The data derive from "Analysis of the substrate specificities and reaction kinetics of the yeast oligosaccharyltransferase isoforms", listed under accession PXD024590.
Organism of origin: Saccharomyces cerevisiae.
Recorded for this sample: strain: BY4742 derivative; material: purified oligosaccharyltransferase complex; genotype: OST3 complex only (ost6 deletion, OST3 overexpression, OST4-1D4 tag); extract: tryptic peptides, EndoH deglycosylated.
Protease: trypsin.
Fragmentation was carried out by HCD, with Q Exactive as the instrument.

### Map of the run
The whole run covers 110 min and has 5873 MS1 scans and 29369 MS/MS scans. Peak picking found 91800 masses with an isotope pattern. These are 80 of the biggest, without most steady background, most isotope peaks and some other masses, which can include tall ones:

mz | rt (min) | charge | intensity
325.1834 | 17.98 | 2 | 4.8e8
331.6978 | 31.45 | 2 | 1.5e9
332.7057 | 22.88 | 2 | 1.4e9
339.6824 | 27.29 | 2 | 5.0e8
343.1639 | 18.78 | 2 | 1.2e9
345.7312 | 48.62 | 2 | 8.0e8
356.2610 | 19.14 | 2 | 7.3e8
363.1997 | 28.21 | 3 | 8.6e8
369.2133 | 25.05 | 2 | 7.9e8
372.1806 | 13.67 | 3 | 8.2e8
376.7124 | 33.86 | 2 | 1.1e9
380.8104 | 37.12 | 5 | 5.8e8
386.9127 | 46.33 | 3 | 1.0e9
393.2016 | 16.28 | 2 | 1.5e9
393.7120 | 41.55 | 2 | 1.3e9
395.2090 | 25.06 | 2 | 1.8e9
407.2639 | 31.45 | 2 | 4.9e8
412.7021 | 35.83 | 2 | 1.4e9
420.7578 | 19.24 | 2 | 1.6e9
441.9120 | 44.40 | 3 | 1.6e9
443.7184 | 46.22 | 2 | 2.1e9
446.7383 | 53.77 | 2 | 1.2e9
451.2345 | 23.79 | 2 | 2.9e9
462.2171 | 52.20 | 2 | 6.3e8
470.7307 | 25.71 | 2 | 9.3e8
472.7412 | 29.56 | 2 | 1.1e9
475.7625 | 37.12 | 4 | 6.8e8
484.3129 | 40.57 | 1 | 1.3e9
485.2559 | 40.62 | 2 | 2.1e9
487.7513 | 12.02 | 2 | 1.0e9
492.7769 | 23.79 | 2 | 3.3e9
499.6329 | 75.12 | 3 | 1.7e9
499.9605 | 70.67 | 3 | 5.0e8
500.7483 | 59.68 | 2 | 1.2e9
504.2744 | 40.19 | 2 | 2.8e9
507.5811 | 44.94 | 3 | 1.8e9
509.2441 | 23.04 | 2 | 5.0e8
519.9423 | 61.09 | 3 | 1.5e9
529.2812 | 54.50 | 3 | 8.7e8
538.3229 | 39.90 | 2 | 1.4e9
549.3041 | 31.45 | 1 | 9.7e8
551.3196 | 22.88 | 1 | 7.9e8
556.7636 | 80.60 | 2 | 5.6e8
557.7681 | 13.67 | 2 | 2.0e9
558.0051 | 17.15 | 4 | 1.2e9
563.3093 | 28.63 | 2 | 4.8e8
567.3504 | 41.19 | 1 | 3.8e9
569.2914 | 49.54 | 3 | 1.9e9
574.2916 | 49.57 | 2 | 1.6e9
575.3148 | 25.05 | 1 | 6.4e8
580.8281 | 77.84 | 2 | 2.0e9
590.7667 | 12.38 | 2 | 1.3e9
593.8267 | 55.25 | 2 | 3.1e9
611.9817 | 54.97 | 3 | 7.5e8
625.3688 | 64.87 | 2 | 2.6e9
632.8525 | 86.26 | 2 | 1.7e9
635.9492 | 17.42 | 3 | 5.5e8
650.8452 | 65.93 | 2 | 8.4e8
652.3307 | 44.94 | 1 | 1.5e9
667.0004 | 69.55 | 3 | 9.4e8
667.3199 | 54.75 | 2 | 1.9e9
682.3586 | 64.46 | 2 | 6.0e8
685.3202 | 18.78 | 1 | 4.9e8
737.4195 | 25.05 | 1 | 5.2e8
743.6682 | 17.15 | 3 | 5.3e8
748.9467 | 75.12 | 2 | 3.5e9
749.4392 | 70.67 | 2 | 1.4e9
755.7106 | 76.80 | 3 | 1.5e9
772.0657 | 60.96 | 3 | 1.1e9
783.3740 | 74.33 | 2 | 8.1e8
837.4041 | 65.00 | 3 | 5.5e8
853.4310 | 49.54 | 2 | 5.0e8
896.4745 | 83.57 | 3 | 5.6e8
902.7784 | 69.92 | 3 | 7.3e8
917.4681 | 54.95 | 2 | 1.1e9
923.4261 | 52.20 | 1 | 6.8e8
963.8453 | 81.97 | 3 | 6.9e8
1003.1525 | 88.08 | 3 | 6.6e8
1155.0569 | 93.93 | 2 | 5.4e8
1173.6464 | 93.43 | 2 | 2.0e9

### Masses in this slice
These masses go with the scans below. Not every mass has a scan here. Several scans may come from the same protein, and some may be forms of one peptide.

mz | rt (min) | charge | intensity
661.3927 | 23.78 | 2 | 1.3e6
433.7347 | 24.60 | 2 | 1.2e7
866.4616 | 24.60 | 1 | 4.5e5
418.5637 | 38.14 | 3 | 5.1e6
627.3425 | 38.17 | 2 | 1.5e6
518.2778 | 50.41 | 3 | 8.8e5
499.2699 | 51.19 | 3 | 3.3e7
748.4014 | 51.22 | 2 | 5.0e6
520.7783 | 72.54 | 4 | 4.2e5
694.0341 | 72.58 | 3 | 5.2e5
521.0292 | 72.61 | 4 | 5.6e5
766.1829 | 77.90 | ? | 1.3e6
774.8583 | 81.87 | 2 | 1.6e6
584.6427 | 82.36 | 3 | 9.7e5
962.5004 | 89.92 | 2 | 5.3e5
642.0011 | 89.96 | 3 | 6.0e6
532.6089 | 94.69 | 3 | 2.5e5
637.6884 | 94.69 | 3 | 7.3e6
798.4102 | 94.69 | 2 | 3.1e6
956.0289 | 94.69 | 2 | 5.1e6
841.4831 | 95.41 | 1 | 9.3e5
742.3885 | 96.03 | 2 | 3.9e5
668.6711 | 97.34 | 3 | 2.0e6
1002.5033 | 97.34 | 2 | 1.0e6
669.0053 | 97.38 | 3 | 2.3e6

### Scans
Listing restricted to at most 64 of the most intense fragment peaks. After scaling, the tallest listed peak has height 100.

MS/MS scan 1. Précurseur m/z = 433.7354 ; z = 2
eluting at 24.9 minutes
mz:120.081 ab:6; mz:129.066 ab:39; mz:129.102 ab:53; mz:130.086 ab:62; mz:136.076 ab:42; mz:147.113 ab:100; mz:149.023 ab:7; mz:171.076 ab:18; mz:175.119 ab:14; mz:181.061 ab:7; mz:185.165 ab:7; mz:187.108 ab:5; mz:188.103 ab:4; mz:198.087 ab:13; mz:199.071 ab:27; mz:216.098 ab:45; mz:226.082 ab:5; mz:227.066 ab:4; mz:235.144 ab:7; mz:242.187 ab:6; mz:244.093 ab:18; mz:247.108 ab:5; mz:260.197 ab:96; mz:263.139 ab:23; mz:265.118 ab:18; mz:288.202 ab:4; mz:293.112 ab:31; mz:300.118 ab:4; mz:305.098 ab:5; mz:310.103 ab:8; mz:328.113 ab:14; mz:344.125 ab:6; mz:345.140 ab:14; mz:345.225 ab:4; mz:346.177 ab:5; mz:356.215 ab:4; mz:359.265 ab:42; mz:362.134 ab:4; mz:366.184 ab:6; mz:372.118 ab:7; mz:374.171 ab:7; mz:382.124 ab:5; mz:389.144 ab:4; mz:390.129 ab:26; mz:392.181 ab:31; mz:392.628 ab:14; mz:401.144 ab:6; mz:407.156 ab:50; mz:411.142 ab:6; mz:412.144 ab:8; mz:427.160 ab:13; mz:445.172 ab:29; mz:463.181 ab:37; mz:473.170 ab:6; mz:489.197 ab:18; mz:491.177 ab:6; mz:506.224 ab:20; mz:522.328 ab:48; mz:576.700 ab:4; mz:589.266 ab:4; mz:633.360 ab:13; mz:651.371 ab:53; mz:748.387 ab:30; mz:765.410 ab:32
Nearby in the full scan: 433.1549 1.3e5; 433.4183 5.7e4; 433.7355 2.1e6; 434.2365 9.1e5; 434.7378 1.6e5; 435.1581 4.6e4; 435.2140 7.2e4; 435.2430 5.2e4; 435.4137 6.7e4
Fragment ions:
y1 147.113
y2 260.197
y1-NH3 130.086
y5 651.371
y1-H2O 129.102
int NEY 407.156
y4 522.328
b2 216.098
y3 359.265
immonium Y 136.076
y6 765.410
int EYV 392.181
int EY 293.112
y6-NH3 748.387
b2-NH3 199.071
int YV 263.139
int NEYV 506.224
int NE 244.093
int EY-CO 265.118
b3-NH3 328.113
b3 345.140
b2-H2O 198.087
y5-H2O 633.360
int YV-CO 235.144
int EYV-H2O 374.171
b4-NH3 491.177
y2-H2O 242.187
int NE-H2O 226.082
int NEY-H2O 389.144
b5-H2O 589.266
a2 188.103
Sequence: TNEYVIK, firm
Source protein: Nucleoporin POM152 (POM152, P39685)

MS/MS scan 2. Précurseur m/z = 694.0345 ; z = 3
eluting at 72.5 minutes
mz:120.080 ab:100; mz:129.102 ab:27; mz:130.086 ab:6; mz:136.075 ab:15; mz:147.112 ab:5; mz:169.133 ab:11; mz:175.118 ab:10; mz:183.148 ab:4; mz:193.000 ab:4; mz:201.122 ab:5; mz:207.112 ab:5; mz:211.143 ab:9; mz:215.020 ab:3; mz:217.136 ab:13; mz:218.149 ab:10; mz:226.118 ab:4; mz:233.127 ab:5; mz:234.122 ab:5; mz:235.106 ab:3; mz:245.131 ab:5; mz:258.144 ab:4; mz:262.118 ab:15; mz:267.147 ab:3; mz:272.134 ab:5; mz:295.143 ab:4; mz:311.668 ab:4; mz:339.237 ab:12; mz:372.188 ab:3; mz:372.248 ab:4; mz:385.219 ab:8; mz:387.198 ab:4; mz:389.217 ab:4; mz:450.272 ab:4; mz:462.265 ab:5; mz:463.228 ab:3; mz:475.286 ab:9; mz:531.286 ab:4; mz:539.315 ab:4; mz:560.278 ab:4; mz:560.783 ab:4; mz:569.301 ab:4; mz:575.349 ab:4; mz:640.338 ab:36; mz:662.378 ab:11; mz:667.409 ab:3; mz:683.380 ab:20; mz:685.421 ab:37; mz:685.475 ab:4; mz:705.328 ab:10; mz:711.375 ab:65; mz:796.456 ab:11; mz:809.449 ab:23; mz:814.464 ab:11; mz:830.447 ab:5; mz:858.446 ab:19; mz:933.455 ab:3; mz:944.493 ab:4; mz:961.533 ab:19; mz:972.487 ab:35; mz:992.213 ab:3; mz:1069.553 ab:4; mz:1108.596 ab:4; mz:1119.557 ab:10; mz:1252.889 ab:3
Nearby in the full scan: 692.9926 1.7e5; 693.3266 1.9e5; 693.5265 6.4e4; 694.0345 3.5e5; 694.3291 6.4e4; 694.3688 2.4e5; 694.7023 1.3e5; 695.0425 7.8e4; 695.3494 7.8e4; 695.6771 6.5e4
Fragment ions:
immonium F 120.080
b7 711.375
y6 685.421
b6 640.338
b9 972.487
y1-H2O 129.102
a7 683.380
b8 858.446
y8 961.533
int FN 262.118
int PIK 339.237
y7 814.464
y7-H2O 796.456
y2 218.149
b10 1119.557
int IP 211.143
y4 475.286
b3 385.219
y1-NH3 130.086
b4-NH3^2 233.127
int FN-CO 234.122
y1 147.112
y2-NH3 201.122
a8 830.447
b2 272.134
int PIKEA 539.315
int IP-CO 183.148
b5 569.301
a9 944.493
int KE 258.144
y9 1108.596
b10^2 13C 560.783
b10^2 560.278
int FF 295.143
b6-H2O^2 311.668
int FF-CO 267.147
y6-H2O 667.409
Sequence: RDIPSAAFNFFEPIKEAK, firm
Source protein: Nucleoporin POM152 (POM152, P39685)

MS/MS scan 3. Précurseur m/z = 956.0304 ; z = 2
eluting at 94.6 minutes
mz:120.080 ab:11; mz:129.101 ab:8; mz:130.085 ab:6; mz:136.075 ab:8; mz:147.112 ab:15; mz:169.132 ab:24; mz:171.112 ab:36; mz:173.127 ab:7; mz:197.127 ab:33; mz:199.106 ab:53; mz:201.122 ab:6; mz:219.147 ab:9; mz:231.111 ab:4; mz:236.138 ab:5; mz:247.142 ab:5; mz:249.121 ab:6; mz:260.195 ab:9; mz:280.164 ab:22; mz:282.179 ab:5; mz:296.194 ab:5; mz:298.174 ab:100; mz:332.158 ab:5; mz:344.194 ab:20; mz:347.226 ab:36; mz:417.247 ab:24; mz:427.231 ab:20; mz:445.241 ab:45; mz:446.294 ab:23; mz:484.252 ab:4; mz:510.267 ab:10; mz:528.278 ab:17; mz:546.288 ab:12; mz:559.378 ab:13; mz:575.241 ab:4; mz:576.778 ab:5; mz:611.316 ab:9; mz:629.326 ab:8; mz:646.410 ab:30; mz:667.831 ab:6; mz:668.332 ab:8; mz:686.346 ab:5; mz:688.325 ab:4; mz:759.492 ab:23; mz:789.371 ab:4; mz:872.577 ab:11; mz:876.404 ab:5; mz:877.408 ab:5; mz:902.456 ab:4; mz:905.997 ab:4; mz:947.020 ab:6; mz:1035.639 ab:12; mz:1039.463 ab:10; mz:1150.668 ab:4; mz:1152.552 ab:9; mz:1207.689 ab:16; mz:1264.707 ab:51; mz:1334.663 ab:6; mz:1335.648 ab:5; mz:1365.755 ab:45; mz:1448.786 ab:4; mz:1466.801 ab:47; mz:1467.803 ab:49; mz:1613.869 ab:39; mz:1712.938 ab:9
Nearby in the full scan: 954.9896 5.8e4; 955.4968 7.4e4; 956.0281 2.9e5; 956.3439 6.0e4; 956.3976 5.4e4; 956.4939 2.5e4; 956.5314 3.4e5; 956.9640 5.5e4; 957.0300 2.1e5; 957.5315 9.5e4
Fragment ions:
b3 298.174
b2 199.106
y12 1264.707
y14 13C 1467.803
y14 1466.801
b4 445.241
y13 1365.755
y15 1613.869
a2 171.112
y3 347.226
int PV 197.127
y6 646.410
int PV-CO 169.132
a4 417.247
y7 759.492
y4 446.294
b3-H2O 280.164
b4-H2O 427.231
int PVF 344.194
b5-H2O 528.278
y11 1207.689
y1 147.112
y5 559.378
b5 546.288
y9 1035.639
immonium F 120.080
y8 872.577
b10 1039.463
b11 1152.552
y16 1712.938
y2 260.195
int VF-CO 219.147
immonium Y 136.075
b6-H2O 629.326
y1-H2O 129.101
int LS-CO 173.127
int LS 201.122
y1-NH3 130.085
int FT 249.121
b13-H2O 1334.663
parent-H2O^2 947.020
int VF 247.142
b7-H2O 686.346
b9 13C 877.408
b9 876.404
y14-H2O 1448.786
int FT-H2O 231.111
y10 1150.668
Sequence: TPVFTTGGDYILSLVSIK, firm
Source protein: Nucleoporin POM152 (POM152, P39685)

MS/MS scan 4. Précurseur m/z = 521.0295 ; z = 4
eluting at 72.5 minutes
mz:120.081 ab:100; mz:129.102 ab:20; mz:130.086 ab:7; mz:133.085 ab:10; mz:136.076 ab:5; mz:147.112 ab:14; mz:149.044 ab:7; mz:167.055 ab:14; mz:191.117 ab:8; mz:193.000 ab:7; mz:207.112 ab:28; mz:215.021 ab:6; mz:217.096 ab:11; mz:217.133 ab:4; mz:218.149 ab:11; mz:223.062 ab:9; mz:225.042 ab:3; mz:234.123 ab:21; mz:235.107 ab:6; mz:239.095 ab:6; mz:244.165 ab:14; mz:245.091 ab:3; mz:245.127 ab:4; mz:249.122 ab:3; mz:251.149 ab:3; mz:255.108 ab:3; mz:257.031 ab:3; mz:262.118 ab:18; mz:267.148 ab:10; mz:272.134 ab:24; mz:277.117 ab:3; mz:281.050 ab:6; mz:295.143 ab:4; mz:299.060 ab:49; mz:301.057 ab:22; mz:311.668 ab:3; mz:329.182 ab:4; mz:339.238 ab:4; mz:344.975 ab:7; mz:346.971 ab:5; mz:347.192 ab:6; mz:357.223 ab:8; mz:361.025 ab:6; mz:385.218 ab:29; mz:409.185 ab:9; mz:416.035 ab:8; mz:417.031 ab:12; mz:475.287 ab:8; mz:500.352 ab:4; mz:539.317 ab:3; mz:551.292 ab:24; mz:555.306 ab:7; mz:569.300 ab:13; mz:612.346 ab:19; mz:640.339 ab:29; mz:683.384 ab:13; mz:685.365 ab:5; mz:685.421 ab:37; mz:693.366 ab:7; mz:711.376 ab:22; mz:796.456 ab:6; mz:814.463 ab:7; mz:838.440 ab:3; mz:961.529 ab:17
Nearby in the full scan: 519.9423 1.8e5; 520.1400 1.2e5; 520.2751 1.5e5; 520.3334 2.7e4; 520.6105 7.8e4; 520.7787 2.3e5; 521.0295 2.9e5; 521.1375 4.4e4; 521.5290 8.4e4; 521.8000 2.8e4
Fragment ions:
immonium F 120.081
y6 685.421
b3 385.218
b6 640.339
b2 272.134
b5-H2O 551.292
b7 711.376
int FN-CO 234.123
y1-H2O 129.102
a6 612.346
int FN 262.118
y8 961.529
y1 147.112
b5 569.300
a7 683.384
y2 218.149
int FF-CO 267.148
int FNF 409.185
a3 357.223
y4 475.287
y7 814.463
b7-H2O 693.366
y1-NH3 130.086
y7-H2O 796.456
y3 347.192
y11^2 685.365
int FF 295.143
int PIK 339.238
y3-H2O 329.182
int FE-CO 249.122
b6-H2O^2 311.668
int PIKEA 539.317
int FE 277.117
b2-NH3 255.108
Sequence: RDIPSAAFNFFEPIKEAK with an M+1 precursor, firm
Source protein: Nucleoporin POM152 (POM152, P39685)

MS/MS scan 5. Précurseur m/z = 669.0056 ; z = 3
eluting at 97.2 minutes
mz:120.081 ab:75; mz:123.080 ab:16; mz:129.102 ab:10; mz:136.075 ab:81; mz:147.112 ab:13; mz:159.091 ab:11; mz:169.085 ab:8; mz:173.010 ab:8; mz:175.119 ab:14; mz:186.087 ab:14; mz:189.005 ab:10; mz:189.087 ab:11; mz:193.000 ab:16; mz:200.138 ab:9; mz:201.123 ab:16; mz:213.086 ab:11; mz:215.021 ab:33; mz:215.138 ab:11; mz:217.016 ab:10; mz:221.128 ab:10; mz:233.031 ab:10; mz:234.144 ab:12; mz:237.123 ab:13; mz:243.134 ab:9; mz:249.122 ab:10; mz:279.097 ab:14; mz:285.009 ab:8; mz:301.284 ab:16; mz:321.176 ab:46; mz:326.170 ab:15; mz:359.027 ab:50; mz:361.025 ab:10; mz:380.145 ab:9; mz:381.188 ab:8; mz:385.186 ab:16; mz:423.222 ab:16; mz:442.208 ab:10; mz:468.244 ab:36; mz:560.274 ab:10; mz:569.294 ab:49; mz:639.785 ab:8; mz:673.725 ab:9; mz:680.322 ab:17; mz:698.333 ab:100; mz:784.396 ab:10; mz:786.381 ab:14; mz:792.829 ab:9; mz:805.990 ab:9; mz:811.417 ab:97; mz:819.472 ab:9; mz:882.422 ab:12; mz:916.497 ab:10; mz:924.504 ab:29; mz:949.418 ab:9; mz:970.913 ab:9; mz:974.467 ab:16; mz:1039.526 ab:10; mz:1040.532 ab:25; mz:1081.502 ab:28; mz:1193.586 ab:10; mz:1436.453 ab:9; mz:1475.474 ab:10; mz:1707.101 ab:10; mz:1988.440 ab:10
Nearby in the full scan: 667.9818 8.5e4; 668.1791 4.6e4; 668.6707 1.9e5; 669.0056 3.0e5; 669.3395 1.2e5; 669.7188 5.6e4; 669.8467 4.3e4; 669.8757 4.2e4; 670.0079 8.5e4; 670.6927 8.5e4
Fragment ions:
y6 698.333
y7 811.417
immonium Y 136.075
immonium F 120.081
y5 569.294
y3 321.176
y4 468.244
y8 924.504
y9 13C 1040.532
y6-H2O 680.322
int YD 279.097
b2 186.087
y1 147.112
y2 234.144
int TL 215.138
y1-H2O 129.102
y9 1039.526
int FT 249.122
b11 1193.586
int FT-CO 221.128
b8-H2O 784.396
int IE 243.134
int TYD 380.145
Sequence: GQGPFTLTYDIIETFSSK with an M+1 precursor, firm
Source protein: Nucleoporin POM152 (POM152, P39685)

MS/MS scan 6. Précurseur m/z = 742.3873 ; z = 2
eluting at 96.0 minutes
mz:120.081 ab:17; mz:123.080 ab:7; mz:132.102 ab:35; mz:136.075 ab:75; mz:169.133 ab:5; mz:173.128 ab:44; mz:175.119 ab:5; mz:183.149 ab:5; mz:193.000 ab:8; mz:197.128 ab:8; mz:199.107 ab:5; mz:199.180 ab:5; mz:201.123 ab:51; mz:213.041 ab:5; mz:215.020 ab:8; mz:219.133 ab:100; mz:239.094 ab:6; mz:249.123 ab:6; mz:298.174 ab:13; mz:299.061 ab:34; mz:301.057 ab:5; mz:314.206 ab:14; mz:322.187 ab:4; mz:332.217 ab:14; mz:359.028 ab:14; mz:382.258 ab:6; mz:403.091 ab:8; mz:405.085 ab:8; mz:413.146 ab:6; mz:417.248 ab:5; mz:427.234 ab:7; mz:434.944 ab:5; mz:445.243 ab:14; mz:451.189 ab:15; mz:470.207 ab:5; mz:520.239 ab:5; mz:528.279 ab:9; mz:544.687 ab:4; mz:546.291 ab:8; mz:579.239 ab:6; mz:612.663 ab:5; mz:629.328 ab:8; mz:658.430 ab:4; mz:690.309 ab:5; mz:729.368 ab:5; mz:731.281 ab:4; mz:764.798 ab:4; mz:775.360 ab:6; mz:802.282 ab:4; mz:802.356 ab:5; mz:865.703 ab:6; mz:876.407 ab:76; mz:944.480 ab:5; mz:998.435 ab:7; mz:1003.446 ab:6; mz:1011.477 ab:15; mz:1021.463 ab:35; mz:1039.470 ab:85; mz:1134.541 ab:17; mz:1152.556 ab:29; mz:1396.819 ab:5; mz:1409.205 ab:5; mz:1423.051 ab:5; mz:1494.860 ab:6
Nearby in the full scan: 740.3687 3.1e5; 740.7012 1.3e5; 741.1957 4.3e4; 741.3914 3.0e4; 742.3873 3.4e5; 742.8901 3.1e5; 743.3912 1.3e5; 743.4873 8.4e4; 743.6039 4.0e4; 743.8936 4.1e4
Compared with scan 3, this peptide measures about 427.29 Da lighter. Recurring here: scan 3's b2, b3, b4, b5, b9, b10 and b11.
Fragment ions:
y2 219.133
b10 1039.470
b9 876.407
immonium Y 136.075
y2-H2O 201.123
b10-H2O 1021.463
y1 132.102
b11 1152.556
immonium F 120.081
b11-H2O 1134.541
a10 1011.477
b4 445.243
y3 332.217
y3-H2O 314.206
b3 298.174
b5-H2O 528.279
b6-H2O 629.328
b5 546.291
int PV 197.128
b4-H2O 427.234
int FT 249.123
b2 199.107
int PV-CO 169.133
a4 417.248
Sequence: TPVFTTGGDYILSL, firm
Source protein: Nucleoporin POM152 (POM152, P39685)

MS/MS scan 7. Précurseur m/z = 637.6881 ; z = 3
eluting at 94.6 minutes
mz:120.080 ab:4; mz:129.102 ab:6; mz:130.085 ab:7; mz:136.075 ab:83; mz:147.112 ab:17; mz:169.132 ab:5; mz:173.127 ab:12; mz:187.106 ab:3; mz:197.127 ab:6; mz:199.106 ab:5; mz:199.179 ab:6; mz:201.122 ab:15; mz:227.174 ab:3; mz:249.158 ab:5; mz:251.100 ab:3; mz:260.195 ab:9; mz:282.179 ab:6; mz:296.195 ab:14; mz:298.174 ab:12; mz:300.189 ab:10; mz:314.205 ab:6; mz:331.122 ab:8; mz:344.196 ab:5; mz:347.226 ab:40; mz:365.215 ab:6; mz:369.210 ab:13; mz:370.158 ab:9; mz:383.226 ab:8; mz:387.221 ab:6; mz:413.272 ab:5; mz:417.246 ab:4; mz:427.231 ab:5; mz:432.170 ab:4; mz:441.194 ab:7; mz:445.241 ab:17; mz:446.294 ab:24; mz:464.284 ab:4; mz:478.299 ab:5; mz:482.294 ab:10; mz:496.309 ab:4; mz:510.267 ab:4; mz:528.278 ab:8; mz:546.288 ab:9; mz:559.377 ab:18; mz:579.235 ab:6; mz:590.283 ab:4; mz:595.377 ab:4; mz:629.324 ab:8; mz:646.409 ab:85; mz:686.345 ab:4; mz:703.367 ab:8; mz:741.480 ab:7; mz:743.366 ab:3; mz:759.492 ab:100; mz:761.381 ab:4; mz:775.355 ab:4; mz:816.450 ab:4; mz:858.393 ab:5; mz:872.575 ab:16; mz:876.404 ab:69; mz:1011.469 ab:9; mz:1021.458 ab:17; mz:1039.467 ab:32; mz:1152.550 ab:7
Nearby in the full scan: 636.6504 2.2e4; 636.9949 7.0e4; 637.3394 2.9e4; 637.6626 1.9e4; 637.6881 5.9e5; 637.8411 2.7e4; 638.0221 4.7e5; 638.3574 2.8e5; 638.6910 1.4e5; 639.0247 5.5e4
Same neutral mass as scan 3, in a different charge state and at about the same time. The peaks in common include that scan's y1, y2, y3, y4, y5, y6, y7 and y8.
Fragment ions:
y7 759.492
y6 646.409
immonium Y 136.075
b9 876.404
y3 347.226
b10 1039.467
y4 446.294
y5 559.377
b4 445.241
y1 147.112
b10-H2O 1021.458
y8 872.575
int LS 201.122
int ILS-H2O 296.195
int LS-CO 173.127
b3 298.174
int SLV 300.189
b5 546.288
y2 260.195
a10 1011.469
b5-H2O 528.278
b6-H2O 629.324
int TGGD 331.122
y1-NH3 130.085
b11 1152.550
y7-H2O 741.480
int SLVS 387.221
y1-H2O 129.102
int ILS 314.205
int IL-CO 199.179
int PV 197.127
int SLV-H2O 282.179
b4-H2O 427.231
b9-H2O 858.393
int PVF 344.196
int LSLV 413.272
b2 199.106
int PV-CO 169.132
a4 417.246
immonium F 120.080
b7-H2O 686.345
b8 761.381
int IL 227.174
int VS 187.106
b8-H2O 743.366
Sequence: TPVFTTGGDYILSLVSIK, firm
Source protein: Nucleoporin POM152 (POM152, P39685)

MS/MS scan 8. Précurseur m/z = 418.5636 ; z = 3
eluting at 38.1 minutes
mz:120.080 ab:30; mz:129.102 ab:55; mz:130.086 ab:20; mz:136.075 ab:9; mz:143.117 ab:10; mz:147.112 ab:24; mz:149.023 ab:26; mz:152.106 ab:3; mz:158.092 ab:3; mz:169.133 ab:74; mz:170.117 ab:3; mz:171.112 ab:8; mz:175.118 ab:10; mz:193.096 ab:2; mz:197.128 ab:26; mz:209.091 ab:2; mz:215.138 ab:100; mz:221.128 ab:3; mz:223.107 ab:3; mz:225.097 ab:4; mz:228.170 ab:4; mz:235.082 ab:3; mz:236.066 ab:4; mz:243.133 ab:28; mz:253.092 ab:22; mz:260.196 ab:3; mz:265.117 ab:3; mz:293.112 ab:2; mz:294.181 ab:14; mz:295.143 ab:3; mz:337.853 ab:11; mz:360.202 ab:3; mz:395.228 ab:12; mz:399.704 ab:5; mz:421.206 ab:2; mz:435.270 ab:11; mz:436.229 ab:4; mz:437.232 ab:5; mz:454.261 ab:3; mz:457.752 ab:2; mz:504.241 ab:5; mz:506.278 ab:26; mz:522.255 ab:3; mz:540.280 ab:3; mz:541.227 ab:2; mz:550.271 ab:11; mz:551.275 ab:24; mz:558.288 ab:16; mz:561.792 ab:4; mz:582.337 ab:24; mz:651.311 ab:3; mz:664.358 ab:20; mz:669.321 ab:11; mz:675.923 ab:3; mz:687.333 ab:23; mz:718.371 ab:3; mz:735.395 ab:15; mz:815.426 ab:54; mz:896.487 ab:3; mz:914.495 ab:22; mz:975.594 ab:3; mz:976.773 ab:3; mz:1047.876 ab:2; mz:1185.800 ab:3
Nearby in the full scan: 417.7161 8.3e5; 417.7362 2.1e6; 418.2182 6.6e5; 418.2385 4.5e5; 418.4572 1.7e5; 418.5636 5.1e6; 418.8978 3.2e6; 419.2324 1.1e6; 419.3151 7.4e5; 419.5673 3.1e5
Fragment ions:
a2 215.138
int PV-CO 169.133
y1-H2O 129.102
y6 815.426
immonium F 120.080
b2 243.133
y8^2 506.278
int PV 197.128
y1 147.112
y5 687.333
y7 914.495
y1-NH3 130.086
y4 558.288
y2 294.181
y3 395.228
y8^3 337.853
y5-H2O 669.321
immonium Y 136.075
y6-NH3^2 399.704
y9-H2O^2 561.792
int VK 228.170
int KEYT 522.255
y7-H2O 896.487
int EPVK 454.261
y4-H2O 540.280
int PVKEYT 718.371
int YT 265.117
y7^2 457.752
int EYTF 541.227
int KEY 421.206
int EY 293.112
Sequence: LEPVKEYTFK, firm
Source protein: Nucleoporin POM152 (POM152, P39685)

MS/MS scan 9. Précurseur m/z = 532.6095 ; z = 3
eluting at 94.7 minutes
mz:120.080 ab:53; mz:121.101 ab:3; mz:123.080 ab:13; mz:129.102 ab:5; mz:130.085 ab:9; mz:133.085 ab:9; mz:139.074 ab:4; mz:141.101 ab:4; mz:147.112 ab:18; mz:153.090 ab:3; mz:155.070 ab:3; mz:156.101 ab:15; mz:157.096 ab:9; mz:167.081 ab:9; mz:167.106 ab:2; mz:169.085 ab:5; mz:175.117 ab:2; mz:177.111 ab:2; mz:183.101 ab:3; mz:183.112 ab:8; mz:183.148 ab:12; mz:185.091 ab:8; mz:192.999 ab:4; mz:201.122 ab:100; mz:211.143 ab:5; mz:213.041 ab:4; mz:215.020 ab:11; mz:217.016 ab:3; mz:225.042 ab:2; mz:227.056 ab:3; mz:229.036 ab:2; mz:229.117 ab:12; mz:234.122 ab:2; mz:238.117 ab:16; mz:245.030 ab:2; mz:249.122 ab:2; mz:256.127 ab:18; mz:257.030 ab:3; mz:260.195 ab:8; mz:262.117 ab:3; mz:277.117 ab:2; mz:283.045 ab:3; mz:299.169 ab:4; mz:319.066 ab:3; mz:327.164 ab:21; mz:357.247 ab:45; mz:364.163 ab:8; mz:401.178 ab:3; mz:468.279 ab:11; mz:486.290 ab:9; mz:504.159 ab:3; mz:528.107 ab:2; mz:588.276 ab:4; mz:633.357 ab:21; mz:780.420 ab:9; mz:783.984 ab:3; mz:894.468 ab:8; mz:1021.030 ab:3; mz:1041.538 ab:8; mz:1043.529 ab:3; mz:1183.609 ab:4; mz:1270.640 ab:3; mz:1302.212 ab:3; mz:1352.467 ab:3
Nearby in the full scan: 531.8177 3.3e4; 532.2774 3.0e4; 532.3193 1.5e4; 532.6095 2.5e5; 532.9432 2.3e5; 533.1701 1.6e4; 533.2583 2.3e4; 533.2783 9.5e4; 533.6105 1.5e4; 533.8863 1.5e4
Fragment ions:
a2 201.122
immonium F 120.080
y3 357.247
y5 633.357
int PSAA 327.164
int PSA 256.127
y1 147.112
int PSA-H2O 238.117
int IP-CO 183.148
b2 229.117
y4-H2O 468.279
y4 486.290
y1-NH3 130.085
int PS-H2O 167.081
int PS-CO 157.096
y6 780.420
int PS 185.091
y7 894.468
y8 1041.538
y2 260.195
y1-H2O 129.102
int IP 211.143
y10 1183.609
int PSAAFN 588.276
int FN 262.117
y11 1270.640
int FN-CO 234.122
int FE-CO 249.122
int FE 277.117
Sequence: DIPSAAFNFFEPIK, firm
Source protein: Nucleoporin POM152 (POM152, P39685)

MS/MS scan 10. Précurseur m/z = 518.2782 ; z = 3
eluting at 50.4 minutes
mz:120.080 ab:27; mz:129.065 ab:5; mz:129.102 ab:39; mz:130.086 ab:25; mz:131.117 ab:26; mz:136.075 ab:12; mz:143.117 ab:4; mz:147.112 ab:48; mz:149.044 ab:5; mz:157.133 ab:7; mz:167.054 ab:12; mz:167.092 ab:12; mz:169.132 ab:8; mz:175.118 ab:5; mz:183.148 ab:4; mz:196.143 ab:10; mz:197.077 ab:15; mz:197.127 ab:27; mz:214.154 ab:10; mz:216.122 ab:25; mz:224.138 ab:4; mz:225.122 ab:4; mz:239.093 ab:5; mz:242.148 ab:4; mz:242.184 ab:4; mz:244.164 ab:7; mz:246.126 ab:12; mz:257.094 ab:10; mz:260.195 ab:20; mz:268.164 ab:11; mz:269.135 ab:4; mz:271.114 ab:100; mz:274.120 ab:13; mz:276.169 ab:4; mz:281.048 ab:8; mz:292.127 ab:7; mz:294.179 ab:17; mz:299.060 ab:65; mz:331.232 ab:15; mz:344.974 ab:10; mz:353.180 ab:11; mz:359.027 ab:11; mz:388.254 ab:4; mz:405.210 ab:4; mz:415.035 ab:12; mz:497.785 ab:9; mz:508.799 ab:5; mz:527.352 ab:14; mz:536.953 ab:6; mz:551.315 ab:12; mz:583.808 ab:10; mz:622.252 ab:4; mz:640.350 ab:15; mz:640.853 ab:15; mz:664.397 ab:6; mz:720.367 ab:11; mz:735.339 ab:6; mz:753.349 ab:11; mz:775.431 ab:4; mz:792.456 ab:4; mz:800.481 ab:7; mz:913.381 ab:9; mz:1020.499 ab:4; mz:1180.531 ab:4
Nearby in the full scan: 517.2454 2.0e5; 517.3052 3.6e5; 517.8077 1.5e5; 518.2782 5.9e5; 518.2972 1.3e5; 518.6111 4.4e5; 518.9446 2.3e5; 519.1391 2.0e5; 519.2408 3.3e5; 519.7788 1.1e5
Fragment ions:
y1 147.112
y1-H2O 129.102
y1-NH3 130.086
y2 260.195
y12^2 13C 640.853
y12^2 640.350
y3 331.232
y5 527.352
b2 274.120
a2 246.126
int PVA 268.164
y13^2 720.367
y11^2 583.808
y9^2 497.785
y8 800.481
y2-H2O 242.184
Sequence: LC(+57.02)LGDH(+57.02)SSVPVALK, good
Source protein: Nucleoporin POM152 (POM152, P39685)

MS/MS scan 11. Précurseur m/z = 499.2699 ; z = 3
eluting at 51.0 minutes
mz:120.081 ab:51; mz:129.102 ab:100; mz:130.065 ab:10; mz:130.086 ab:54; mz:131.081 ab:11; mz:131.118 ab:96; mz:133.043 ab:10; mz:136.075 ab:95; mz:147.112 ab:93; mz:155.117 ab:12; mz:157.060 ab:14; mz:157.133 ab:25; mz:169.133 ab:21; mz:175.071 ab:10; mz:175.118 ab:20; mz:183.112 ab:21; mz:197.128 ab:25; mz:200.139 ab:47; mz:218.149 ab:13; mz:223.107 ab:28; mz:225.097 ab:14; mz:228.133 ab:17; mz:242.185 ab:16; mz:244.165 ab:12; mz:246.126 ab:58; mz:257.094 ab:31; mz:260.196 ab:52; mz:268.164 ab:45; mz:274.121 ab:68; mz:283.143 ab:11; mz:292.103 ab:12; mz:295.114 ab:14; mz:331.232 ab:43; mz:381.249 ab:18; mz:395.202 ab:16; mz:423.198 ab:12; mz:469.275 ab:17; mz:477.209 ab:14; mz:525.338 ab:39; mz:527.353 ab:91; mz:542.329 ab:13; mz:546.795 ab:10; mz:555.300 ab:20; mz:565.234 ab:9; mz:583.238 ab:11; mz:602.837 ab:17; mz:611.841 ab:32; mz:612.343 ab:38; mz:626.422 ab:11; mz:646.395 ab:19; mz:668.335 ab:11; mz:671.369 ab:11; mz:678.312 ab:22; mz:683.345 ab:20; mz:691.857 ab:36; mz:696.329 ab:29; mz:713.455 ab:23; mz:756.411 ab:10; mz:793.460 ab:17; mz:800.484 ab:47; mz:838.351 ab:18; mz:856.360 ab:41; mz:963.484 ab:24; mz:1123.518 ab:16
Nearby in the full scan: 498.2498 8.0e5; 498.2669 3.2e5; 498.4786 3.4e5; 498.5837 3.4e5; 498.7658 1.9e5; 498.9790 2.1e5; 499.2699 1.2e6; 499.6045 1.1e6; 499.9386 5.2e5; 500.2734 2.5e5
Relative to scan 10, this peptide measures about 57.02 Da lighter. The peaks in common include scan 10's b2, y1, y2, y3, y5 and y8. Moved by the same mass, divided by the ion's charge: that scan's y9^2 to 469.275, y11^2 to 555.300, y12^2 to 611.841, y13^2 to 691.857.
Fragment ions:
y1-H2O 129.102
y1 147.112
y5 527.353
b2 274.121
a2 246.126
y1-NH3 130.086
y2 260.196
y8 800.484
int PVA 268.164
y3 331.232
y12^2 13C 612.343
y13^2 691.857
y12^2 611.841
y7 713.455
y13-NH3^2 683.345
y11^2 555.300
int PVAL 381.249
y9^2 469.275
y12-H2O^2 602.837
y2-H2O 242.185
int LGDH 423.198
y6 626.422
immonium C(cam) 133.043
Sequence: LC(+57.02)LGDHSSVPVALK, firm
Source protein: Nucleoporin POM152 (POM152, P39685)

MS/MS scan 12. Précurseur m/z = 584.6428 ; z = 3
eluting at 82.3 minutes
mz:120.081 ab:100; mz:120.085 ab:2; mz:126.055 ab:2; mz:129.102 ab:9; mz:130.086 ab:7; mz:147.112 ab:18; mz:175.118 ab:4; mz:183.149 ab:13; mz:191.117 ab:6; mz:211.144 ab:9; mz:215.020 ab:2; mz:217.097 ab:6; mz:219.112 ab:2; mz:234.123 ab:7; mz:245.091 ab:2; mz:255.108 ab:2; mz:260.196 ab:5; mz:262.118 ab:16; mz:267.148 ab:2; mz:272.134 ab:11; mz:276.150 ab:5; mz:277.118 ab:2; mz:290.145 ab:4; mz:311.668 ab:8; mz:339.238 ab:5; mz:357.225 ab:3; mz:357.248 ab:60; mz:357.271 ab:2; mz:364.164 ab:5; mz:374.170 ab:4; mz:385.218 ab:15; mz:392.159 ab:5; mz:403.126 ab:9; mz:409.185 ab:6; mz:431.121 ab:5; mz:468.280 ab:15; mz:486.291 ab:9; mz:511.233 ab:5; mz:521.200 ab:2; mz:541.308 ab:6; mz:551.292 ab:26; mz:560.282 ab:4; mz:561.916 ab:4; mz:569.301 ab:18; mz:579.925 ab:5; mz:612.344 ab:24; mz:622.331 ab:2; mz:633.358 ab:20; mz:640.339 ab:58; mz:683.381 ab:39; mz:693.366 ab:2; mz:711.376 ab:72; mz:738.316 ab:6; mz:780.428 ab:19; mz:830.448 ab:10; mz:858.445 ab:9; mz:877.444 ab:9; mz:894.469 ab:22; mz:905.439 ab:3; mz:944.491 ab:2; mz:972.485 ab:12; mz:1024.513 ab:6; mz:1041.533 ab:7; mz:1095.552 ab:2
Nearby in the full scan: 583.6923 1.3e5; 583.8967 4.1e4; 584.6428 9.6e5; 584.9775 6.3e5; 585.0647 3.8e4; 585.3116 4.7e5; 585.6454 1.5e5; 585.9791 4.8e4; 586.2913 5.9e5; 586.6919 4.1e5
Compared with scan 9, the neutral mass is about 156.10 Da heavier. Recurring here: that scan's y1, y2, y3, y4, y5, y6, y7 and y8. Shifted by that mass: that scan's b2 to 385.218 (b3 here).
Fragment ions:
immonium F 120.081
b7 711.376
y3 357.248
b6 640.339
a7 683.381
b5-H2O 551.292
a6 612.344
y7 894.469
y5 633.358
y6 780.428
b5 569.301
y1 147.112
int FN 262.118
b3 385.218
y4-H2O 468.280
int IP-CO 183.149
b9 972.485
b2 272.134
a8 830.448
b8 858.445
int IP 211.144
y4 486.291
y1-H2O 129.102
y7-NH3 877.444
b6-H2O^2 311.668
y8 1041.533
int FN-CO 234.123
y1-NH3 130.086
int FNF 409.185
int AF-CO 191.117
y8-NH3 1024.513
a5 541.308
y2 260.196
b5-H2O^2 276.150
y3-H2O 339.238
int FEP 374.170
b10^2 560.282
a3 357.225
int AF 219.112
b2-NH3 255.108
b7-H2O 693.366
int FE 277.118
b6-H2O 622.331
a9 944.491
y9-NH3 1095.552
Sequence: RDIPSAAFNFFEPIK, firm
Source protein: Nucleoporin POM152 (POM152, P39685)

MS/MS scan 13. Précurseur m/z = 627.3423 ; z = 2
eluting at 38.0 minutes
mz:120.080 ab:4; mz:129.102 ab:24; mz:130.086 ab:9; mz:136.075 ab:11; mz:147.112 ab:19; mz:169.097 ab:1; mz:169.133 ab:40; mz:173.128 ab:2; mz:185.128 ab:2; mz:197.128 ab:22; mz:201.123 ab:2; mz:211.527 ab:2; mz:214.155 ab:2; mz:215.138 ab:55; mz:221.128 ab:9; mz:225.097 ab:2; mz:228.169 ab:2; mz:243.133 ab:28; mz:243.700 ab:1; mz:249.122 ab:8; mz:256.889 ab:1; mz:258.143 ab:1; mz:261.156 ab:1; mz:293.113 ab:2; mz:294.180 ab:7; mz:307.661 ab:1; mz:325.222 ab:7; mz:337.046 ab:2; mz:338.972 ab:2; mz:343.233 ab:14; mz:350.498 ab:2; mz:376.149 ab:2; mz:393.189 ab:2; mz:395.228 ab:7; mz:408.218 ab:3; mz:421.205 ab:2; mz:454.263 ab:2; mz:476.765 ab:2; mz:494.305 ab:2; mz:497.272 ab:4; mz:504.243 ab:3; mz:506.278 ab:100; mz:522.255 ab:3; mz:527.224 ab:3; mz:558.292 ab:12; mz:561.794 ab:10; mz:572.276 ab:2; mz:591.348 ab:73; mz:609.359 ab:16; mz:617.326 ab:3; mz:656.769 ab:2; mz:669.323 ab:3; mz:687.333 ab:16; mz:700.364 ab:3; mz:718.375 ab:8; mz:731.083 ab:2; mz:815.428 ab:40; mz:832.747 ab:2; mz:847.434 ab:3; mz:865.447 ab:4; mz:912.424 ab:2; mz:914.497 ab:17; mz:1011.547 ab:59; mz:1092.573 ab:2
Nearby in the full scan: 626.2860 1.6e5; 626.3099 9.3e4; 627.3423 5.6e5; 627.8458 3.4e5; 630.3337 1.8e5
Same neutral mass as scan 8, at another charge and at about the same time. Shared peaks include scan 8's y1, y2, y3, y4, y5, y6, y7 and y8^2.
Fragment ions:
y8^2 506.278
y8 1011.547
a2 215.138
y6 815.428
int PV-CO 169.133
b2 243.133
y1-H2O 129.102
int PV 197.128
y1 147.112
y7 914.497
y5 687.333
y4 558.292
immonium Y 136.075
y9-H2O^2 561.794
int TF-CO 221.128
y1-NH3 130.086
int TF 249.122
int PVKEYT 718.375
int PVK 325.222
y2 294.180
y3 395.228
immonium F 120.080
y8-H2O^2 497.272
y6^2 408.218
y5-H2O 669.323
int KEYT 522.255
int PVKEY 617.326
int EPVK 454.263
int KEY 421.205
int VK 228.169
int EY 293.113
int KE 258.143
Sequence: LEPVKEYTFK, firm
Source protein: Nucleoporin POM152 (POM152, P39685)

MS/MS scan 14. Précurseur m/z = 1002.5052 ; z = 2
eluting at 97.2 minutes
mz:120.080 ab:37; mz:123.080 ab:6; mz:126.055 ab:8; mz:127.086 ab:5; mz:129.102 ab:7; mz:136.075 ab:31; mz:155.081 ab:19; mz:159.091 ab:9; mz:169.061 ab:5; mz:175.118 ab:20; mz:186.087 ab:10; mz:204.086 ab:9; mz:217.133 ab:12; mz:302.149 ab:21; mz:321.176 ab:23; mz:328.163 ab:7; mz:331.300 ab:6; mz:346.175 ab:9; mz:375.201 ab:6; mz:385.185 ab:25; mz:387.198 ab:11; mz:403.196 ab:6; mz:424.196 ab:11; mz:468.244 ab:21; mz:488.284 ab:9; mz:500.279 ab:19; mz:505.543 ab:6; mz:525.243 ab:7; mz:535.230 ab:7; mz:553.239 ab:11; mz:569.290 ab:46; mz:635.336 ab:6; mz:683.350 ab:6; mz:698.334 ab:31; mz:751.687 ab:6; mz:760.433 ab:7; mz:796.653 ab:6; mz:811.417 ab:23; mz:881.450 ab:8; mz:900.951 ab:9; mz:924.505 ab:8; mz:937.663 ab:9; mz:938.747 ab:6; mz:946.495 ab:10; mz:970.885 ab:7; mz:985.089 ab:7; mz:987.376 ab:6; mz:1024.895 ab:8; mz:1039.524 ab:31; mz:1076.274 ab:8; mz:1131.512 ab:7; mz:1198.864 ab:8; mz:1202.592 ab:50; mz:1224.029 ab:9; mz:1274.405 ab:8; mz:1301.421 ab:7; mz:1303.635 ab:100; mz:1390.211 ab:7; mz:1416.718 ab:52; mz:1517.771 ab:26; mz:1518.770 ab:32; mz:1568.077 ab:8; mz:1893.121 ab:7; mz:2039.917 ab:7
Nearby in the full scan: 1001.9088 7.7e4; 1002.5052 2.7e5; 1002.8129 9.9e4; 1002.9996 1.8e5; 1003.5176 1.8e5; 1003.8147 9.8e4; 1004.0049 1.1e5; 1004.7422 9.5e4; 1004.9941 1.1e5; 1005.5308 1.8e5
Fragment ions:
y11 1303.635
y12 1416.718
y10 1202.592
y5 569.290
immonium F 120.080
y13 13C 1518.770
y6 698.334
y9 1039.524
immonium Y 136.075
y13 1517.771
y3 321.176
y7 811.417
int GPF 302.149
y4 468.244
int GP 155.081
b2 186.087
y16-H2O^2 900.951
int PFT 346.175
y8 924.505
y15^2 881.450
int PFT-H2O 328.163
y1-H2O 129.102
b7-H2O 683.350
int GPFT 403.196
b2-NH3 169.061
int GP-CO 127.086
Sequence: GQGPFTLTYDIIETFSSK, firm
Source protein: Nucleoporin POM152 (POM152, P39685)

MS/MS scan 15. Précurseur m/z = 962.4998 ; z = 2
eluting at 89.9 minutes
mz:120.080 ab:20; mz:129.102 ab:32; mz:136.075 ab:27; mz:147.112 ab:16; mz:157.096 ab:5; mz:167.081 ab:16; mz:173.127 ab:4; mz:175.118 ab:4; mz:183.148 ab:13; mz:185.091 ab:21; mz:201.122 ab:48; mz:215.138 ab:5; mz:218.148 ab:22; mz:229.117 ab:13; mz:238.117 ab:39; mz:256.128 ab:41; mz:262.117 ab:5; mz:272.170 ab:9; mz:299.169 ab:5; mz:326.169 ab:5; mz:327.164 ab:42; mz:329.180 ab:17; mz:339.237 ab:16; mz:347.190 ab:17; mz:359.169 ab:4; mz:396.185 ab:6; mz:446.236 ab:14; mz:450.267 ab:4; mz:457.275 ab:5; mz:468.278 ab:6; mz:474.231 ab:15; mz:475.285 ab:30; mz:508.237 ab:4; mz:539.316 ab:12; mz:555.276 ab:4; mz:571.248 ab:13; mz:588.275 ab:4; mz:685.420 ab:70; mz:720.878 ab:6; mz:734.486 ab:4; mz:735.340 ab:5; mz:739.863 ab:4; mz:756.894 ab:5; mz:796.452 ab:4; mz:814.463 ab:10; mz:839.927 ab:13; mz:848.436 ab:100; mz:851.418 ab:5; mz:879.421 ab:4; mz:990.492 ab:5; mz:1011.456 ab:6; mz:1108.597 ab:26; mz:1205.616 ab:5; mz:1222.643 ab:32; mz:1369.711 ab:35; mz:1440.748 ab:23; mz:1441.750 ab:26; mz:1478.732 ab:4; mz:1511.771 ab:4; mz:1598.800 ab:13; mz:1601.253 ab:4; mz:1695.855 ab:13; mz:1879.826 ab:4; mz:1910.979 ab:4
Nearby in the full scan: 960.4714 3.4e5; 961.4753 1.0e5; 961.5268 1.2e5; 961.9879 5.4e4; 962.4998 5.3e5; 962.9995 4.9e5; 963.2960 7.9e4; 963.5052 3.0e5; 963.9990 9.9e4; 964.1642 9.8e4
Against scan 2, the neutral mass is about 156.10 Da lighter. Recurring here: that scan's y1, y2, y4, y6, y7 and y9. Moved by the same mass: scan 2's b3 to 229.117 (b2 here), b7 to 555.276 (b6 here).
Fragment ions:
y15^2 848.436
y6 685.420
a2 201.122
int PSAA 327.164
int PSA 256.128
int PSA-H2O 238.117
y11 1369.711
y1-H2O 129.102
y10 1222.643
y4 475.285
y9 1108.597
y12 13C 1441.750
y12 1440.748
y2 218.148
int PS 185.091
immonium F 120.080
y3 347.190
y3-H2O 329.180
int PS-H2O 167.081
y1 147.112
int PIK 339.237
int PSAAF 474.231
y15 1695.855
y15-NH3^2 839.927
b2 229.117
y14 1598.800
int PIKEA 539.316
y7 814.463
int EPIK 468.278
y12^2 720.878
int PS-CO 157.096
y4-H2O 457.275
y10-NH3 1205.616
b3 326.169
int FN 262.117
b6 555.276
y7-H2O 796.452
y13 1511.771
int PSAAFN 588.275
Sequence: DIPSAAFNFFEPIKEAK, firm
Source protein: Nucleoporin POM152 (POM152, P39685)

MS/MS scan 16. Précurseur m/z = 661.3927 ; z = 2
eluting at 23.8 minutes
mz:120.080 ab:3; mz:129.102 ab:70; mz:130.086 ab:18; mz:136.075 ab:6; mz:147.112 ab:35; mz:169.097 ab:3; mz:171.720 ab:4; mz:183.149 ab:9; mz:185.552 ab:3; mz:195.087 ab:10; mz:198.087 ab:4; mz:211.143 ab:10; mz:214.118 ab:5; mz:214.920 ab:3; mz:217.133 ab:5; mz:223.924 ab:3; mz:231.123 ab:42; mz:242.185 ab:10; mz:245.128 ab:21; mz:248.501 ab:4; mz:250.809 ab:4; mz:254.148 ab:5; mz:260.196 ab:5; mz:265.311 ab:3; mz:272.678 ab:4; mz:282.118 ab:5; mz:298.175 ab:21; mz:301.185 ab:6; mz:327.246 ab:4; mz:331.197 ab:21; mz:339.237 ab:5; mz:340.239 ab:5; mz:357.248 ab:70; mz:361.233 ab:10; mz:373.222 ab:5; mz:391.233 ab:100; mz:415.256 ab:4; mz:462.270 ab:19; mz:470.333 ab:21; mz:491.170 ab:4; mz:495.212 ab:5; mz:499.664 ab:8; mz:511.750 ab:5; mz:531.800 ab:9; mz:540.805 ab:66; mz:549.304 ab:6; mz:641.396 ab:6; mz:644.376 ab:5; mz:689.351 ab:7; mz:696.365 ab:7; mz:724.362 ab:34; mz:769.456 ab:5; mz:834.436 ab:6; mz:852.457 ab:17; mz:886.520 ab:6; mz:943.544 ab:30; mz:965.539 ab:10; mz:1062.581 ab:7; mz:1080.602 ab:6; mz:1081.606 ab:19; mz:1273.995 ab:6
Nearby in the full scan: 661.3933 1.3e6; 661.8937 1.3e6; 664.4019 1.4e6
Fragment ions:
y1-H2O 129.102
y3 357.248
y10^2 540.805
y1 147.112
y9 943.544
y4 470.333
y1-NH3 130.086
b8 852.457
b3-H2O 361.233
b2 242.185
b9 965.539
b10^2 531.800
b10 1062.581
y10 1080.602
y8 886.520
b8-H2O 834.436
y2 260.196
y3-H2O 339.237
int HGS 282.118
Sequence: IKHGSVTEIPLK, firm
Source protein: Nucleoporin POM152 (POM152, P39685)

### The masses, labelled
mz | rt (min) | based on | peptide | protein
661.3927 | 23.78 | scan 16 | IKHGSVTEIPLK | POM152
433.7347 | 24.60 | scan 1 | TNEYVIK | POM152
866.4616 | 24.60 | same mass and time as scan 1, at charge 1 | TNEYVIK | POM152
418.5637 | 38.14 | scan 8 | LEPVKEYTFK | POM152
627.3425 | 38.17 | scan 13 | LEPVKEYTFK | POM152
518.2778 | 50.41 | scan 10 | LC(+57.02)LGDH(+57.02)SSVPVALK | POM152
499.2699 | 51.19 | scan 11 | LC(+57.02)LGDHSSVPVALK | POM152
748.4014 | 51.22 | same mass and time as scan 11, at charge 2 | LC(+57.02)LGDHSSVPVALK | POM152
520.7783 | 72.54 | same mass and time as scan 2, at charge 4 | RDIPSAAFNFFEPIKEAK | POM152
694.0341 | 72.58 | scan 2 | RDIPSAAFNFFEPIKEAK | POM152
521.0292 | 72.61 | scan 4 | RDIPSAAFNFFEPIKEAK with an M+1 precursor | POM152
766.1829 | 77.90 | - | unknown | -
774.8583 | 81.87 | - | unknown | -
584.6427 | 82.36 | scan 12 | RDIPSAAFNFFEPIK | POM152
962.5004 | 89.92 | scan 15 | DIPSAAFNFFEPIKEAK | POM152
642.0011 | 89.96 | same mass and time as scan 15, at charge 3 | DIPSAAFNFFEPIKEAK | POM152
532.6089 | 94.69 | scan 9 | DIPSAAFNFFEPIK | POM152
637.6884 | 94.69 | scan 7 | TPVFTTGGDYILSLVSIK | POM152
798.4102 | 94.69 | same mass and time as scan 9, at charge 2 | DIPSAAFNFFEPIK | POM152
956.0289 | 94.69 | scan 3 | TPVFTTGGDYILSLVSIK | POM152
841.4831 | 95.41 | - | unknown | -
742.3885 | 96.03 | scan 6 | TPVFTTGGDYILSL | POM152
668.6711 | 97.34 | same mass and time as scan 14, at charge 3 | GQGPFTLTYDIIETFSSK | POM152
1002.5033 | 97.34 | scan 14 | GQGPFTLTYDIIETFSSK | POM152
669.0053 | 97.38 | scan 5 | GQGPFTLTYDIIETFSSK with an M+1 precursor | POM152

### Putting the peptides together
- Scans 1, 2, 3, 4, 5, 6, 7, 8, 9, 10, 11, 12, 13, 14, 15 and 16: 11 peptides of Nucleoporin POM152 (POM152, P39685). These scans cover residues 705-714, 733-764, 775-799 and 819-848 of its 1337 residues.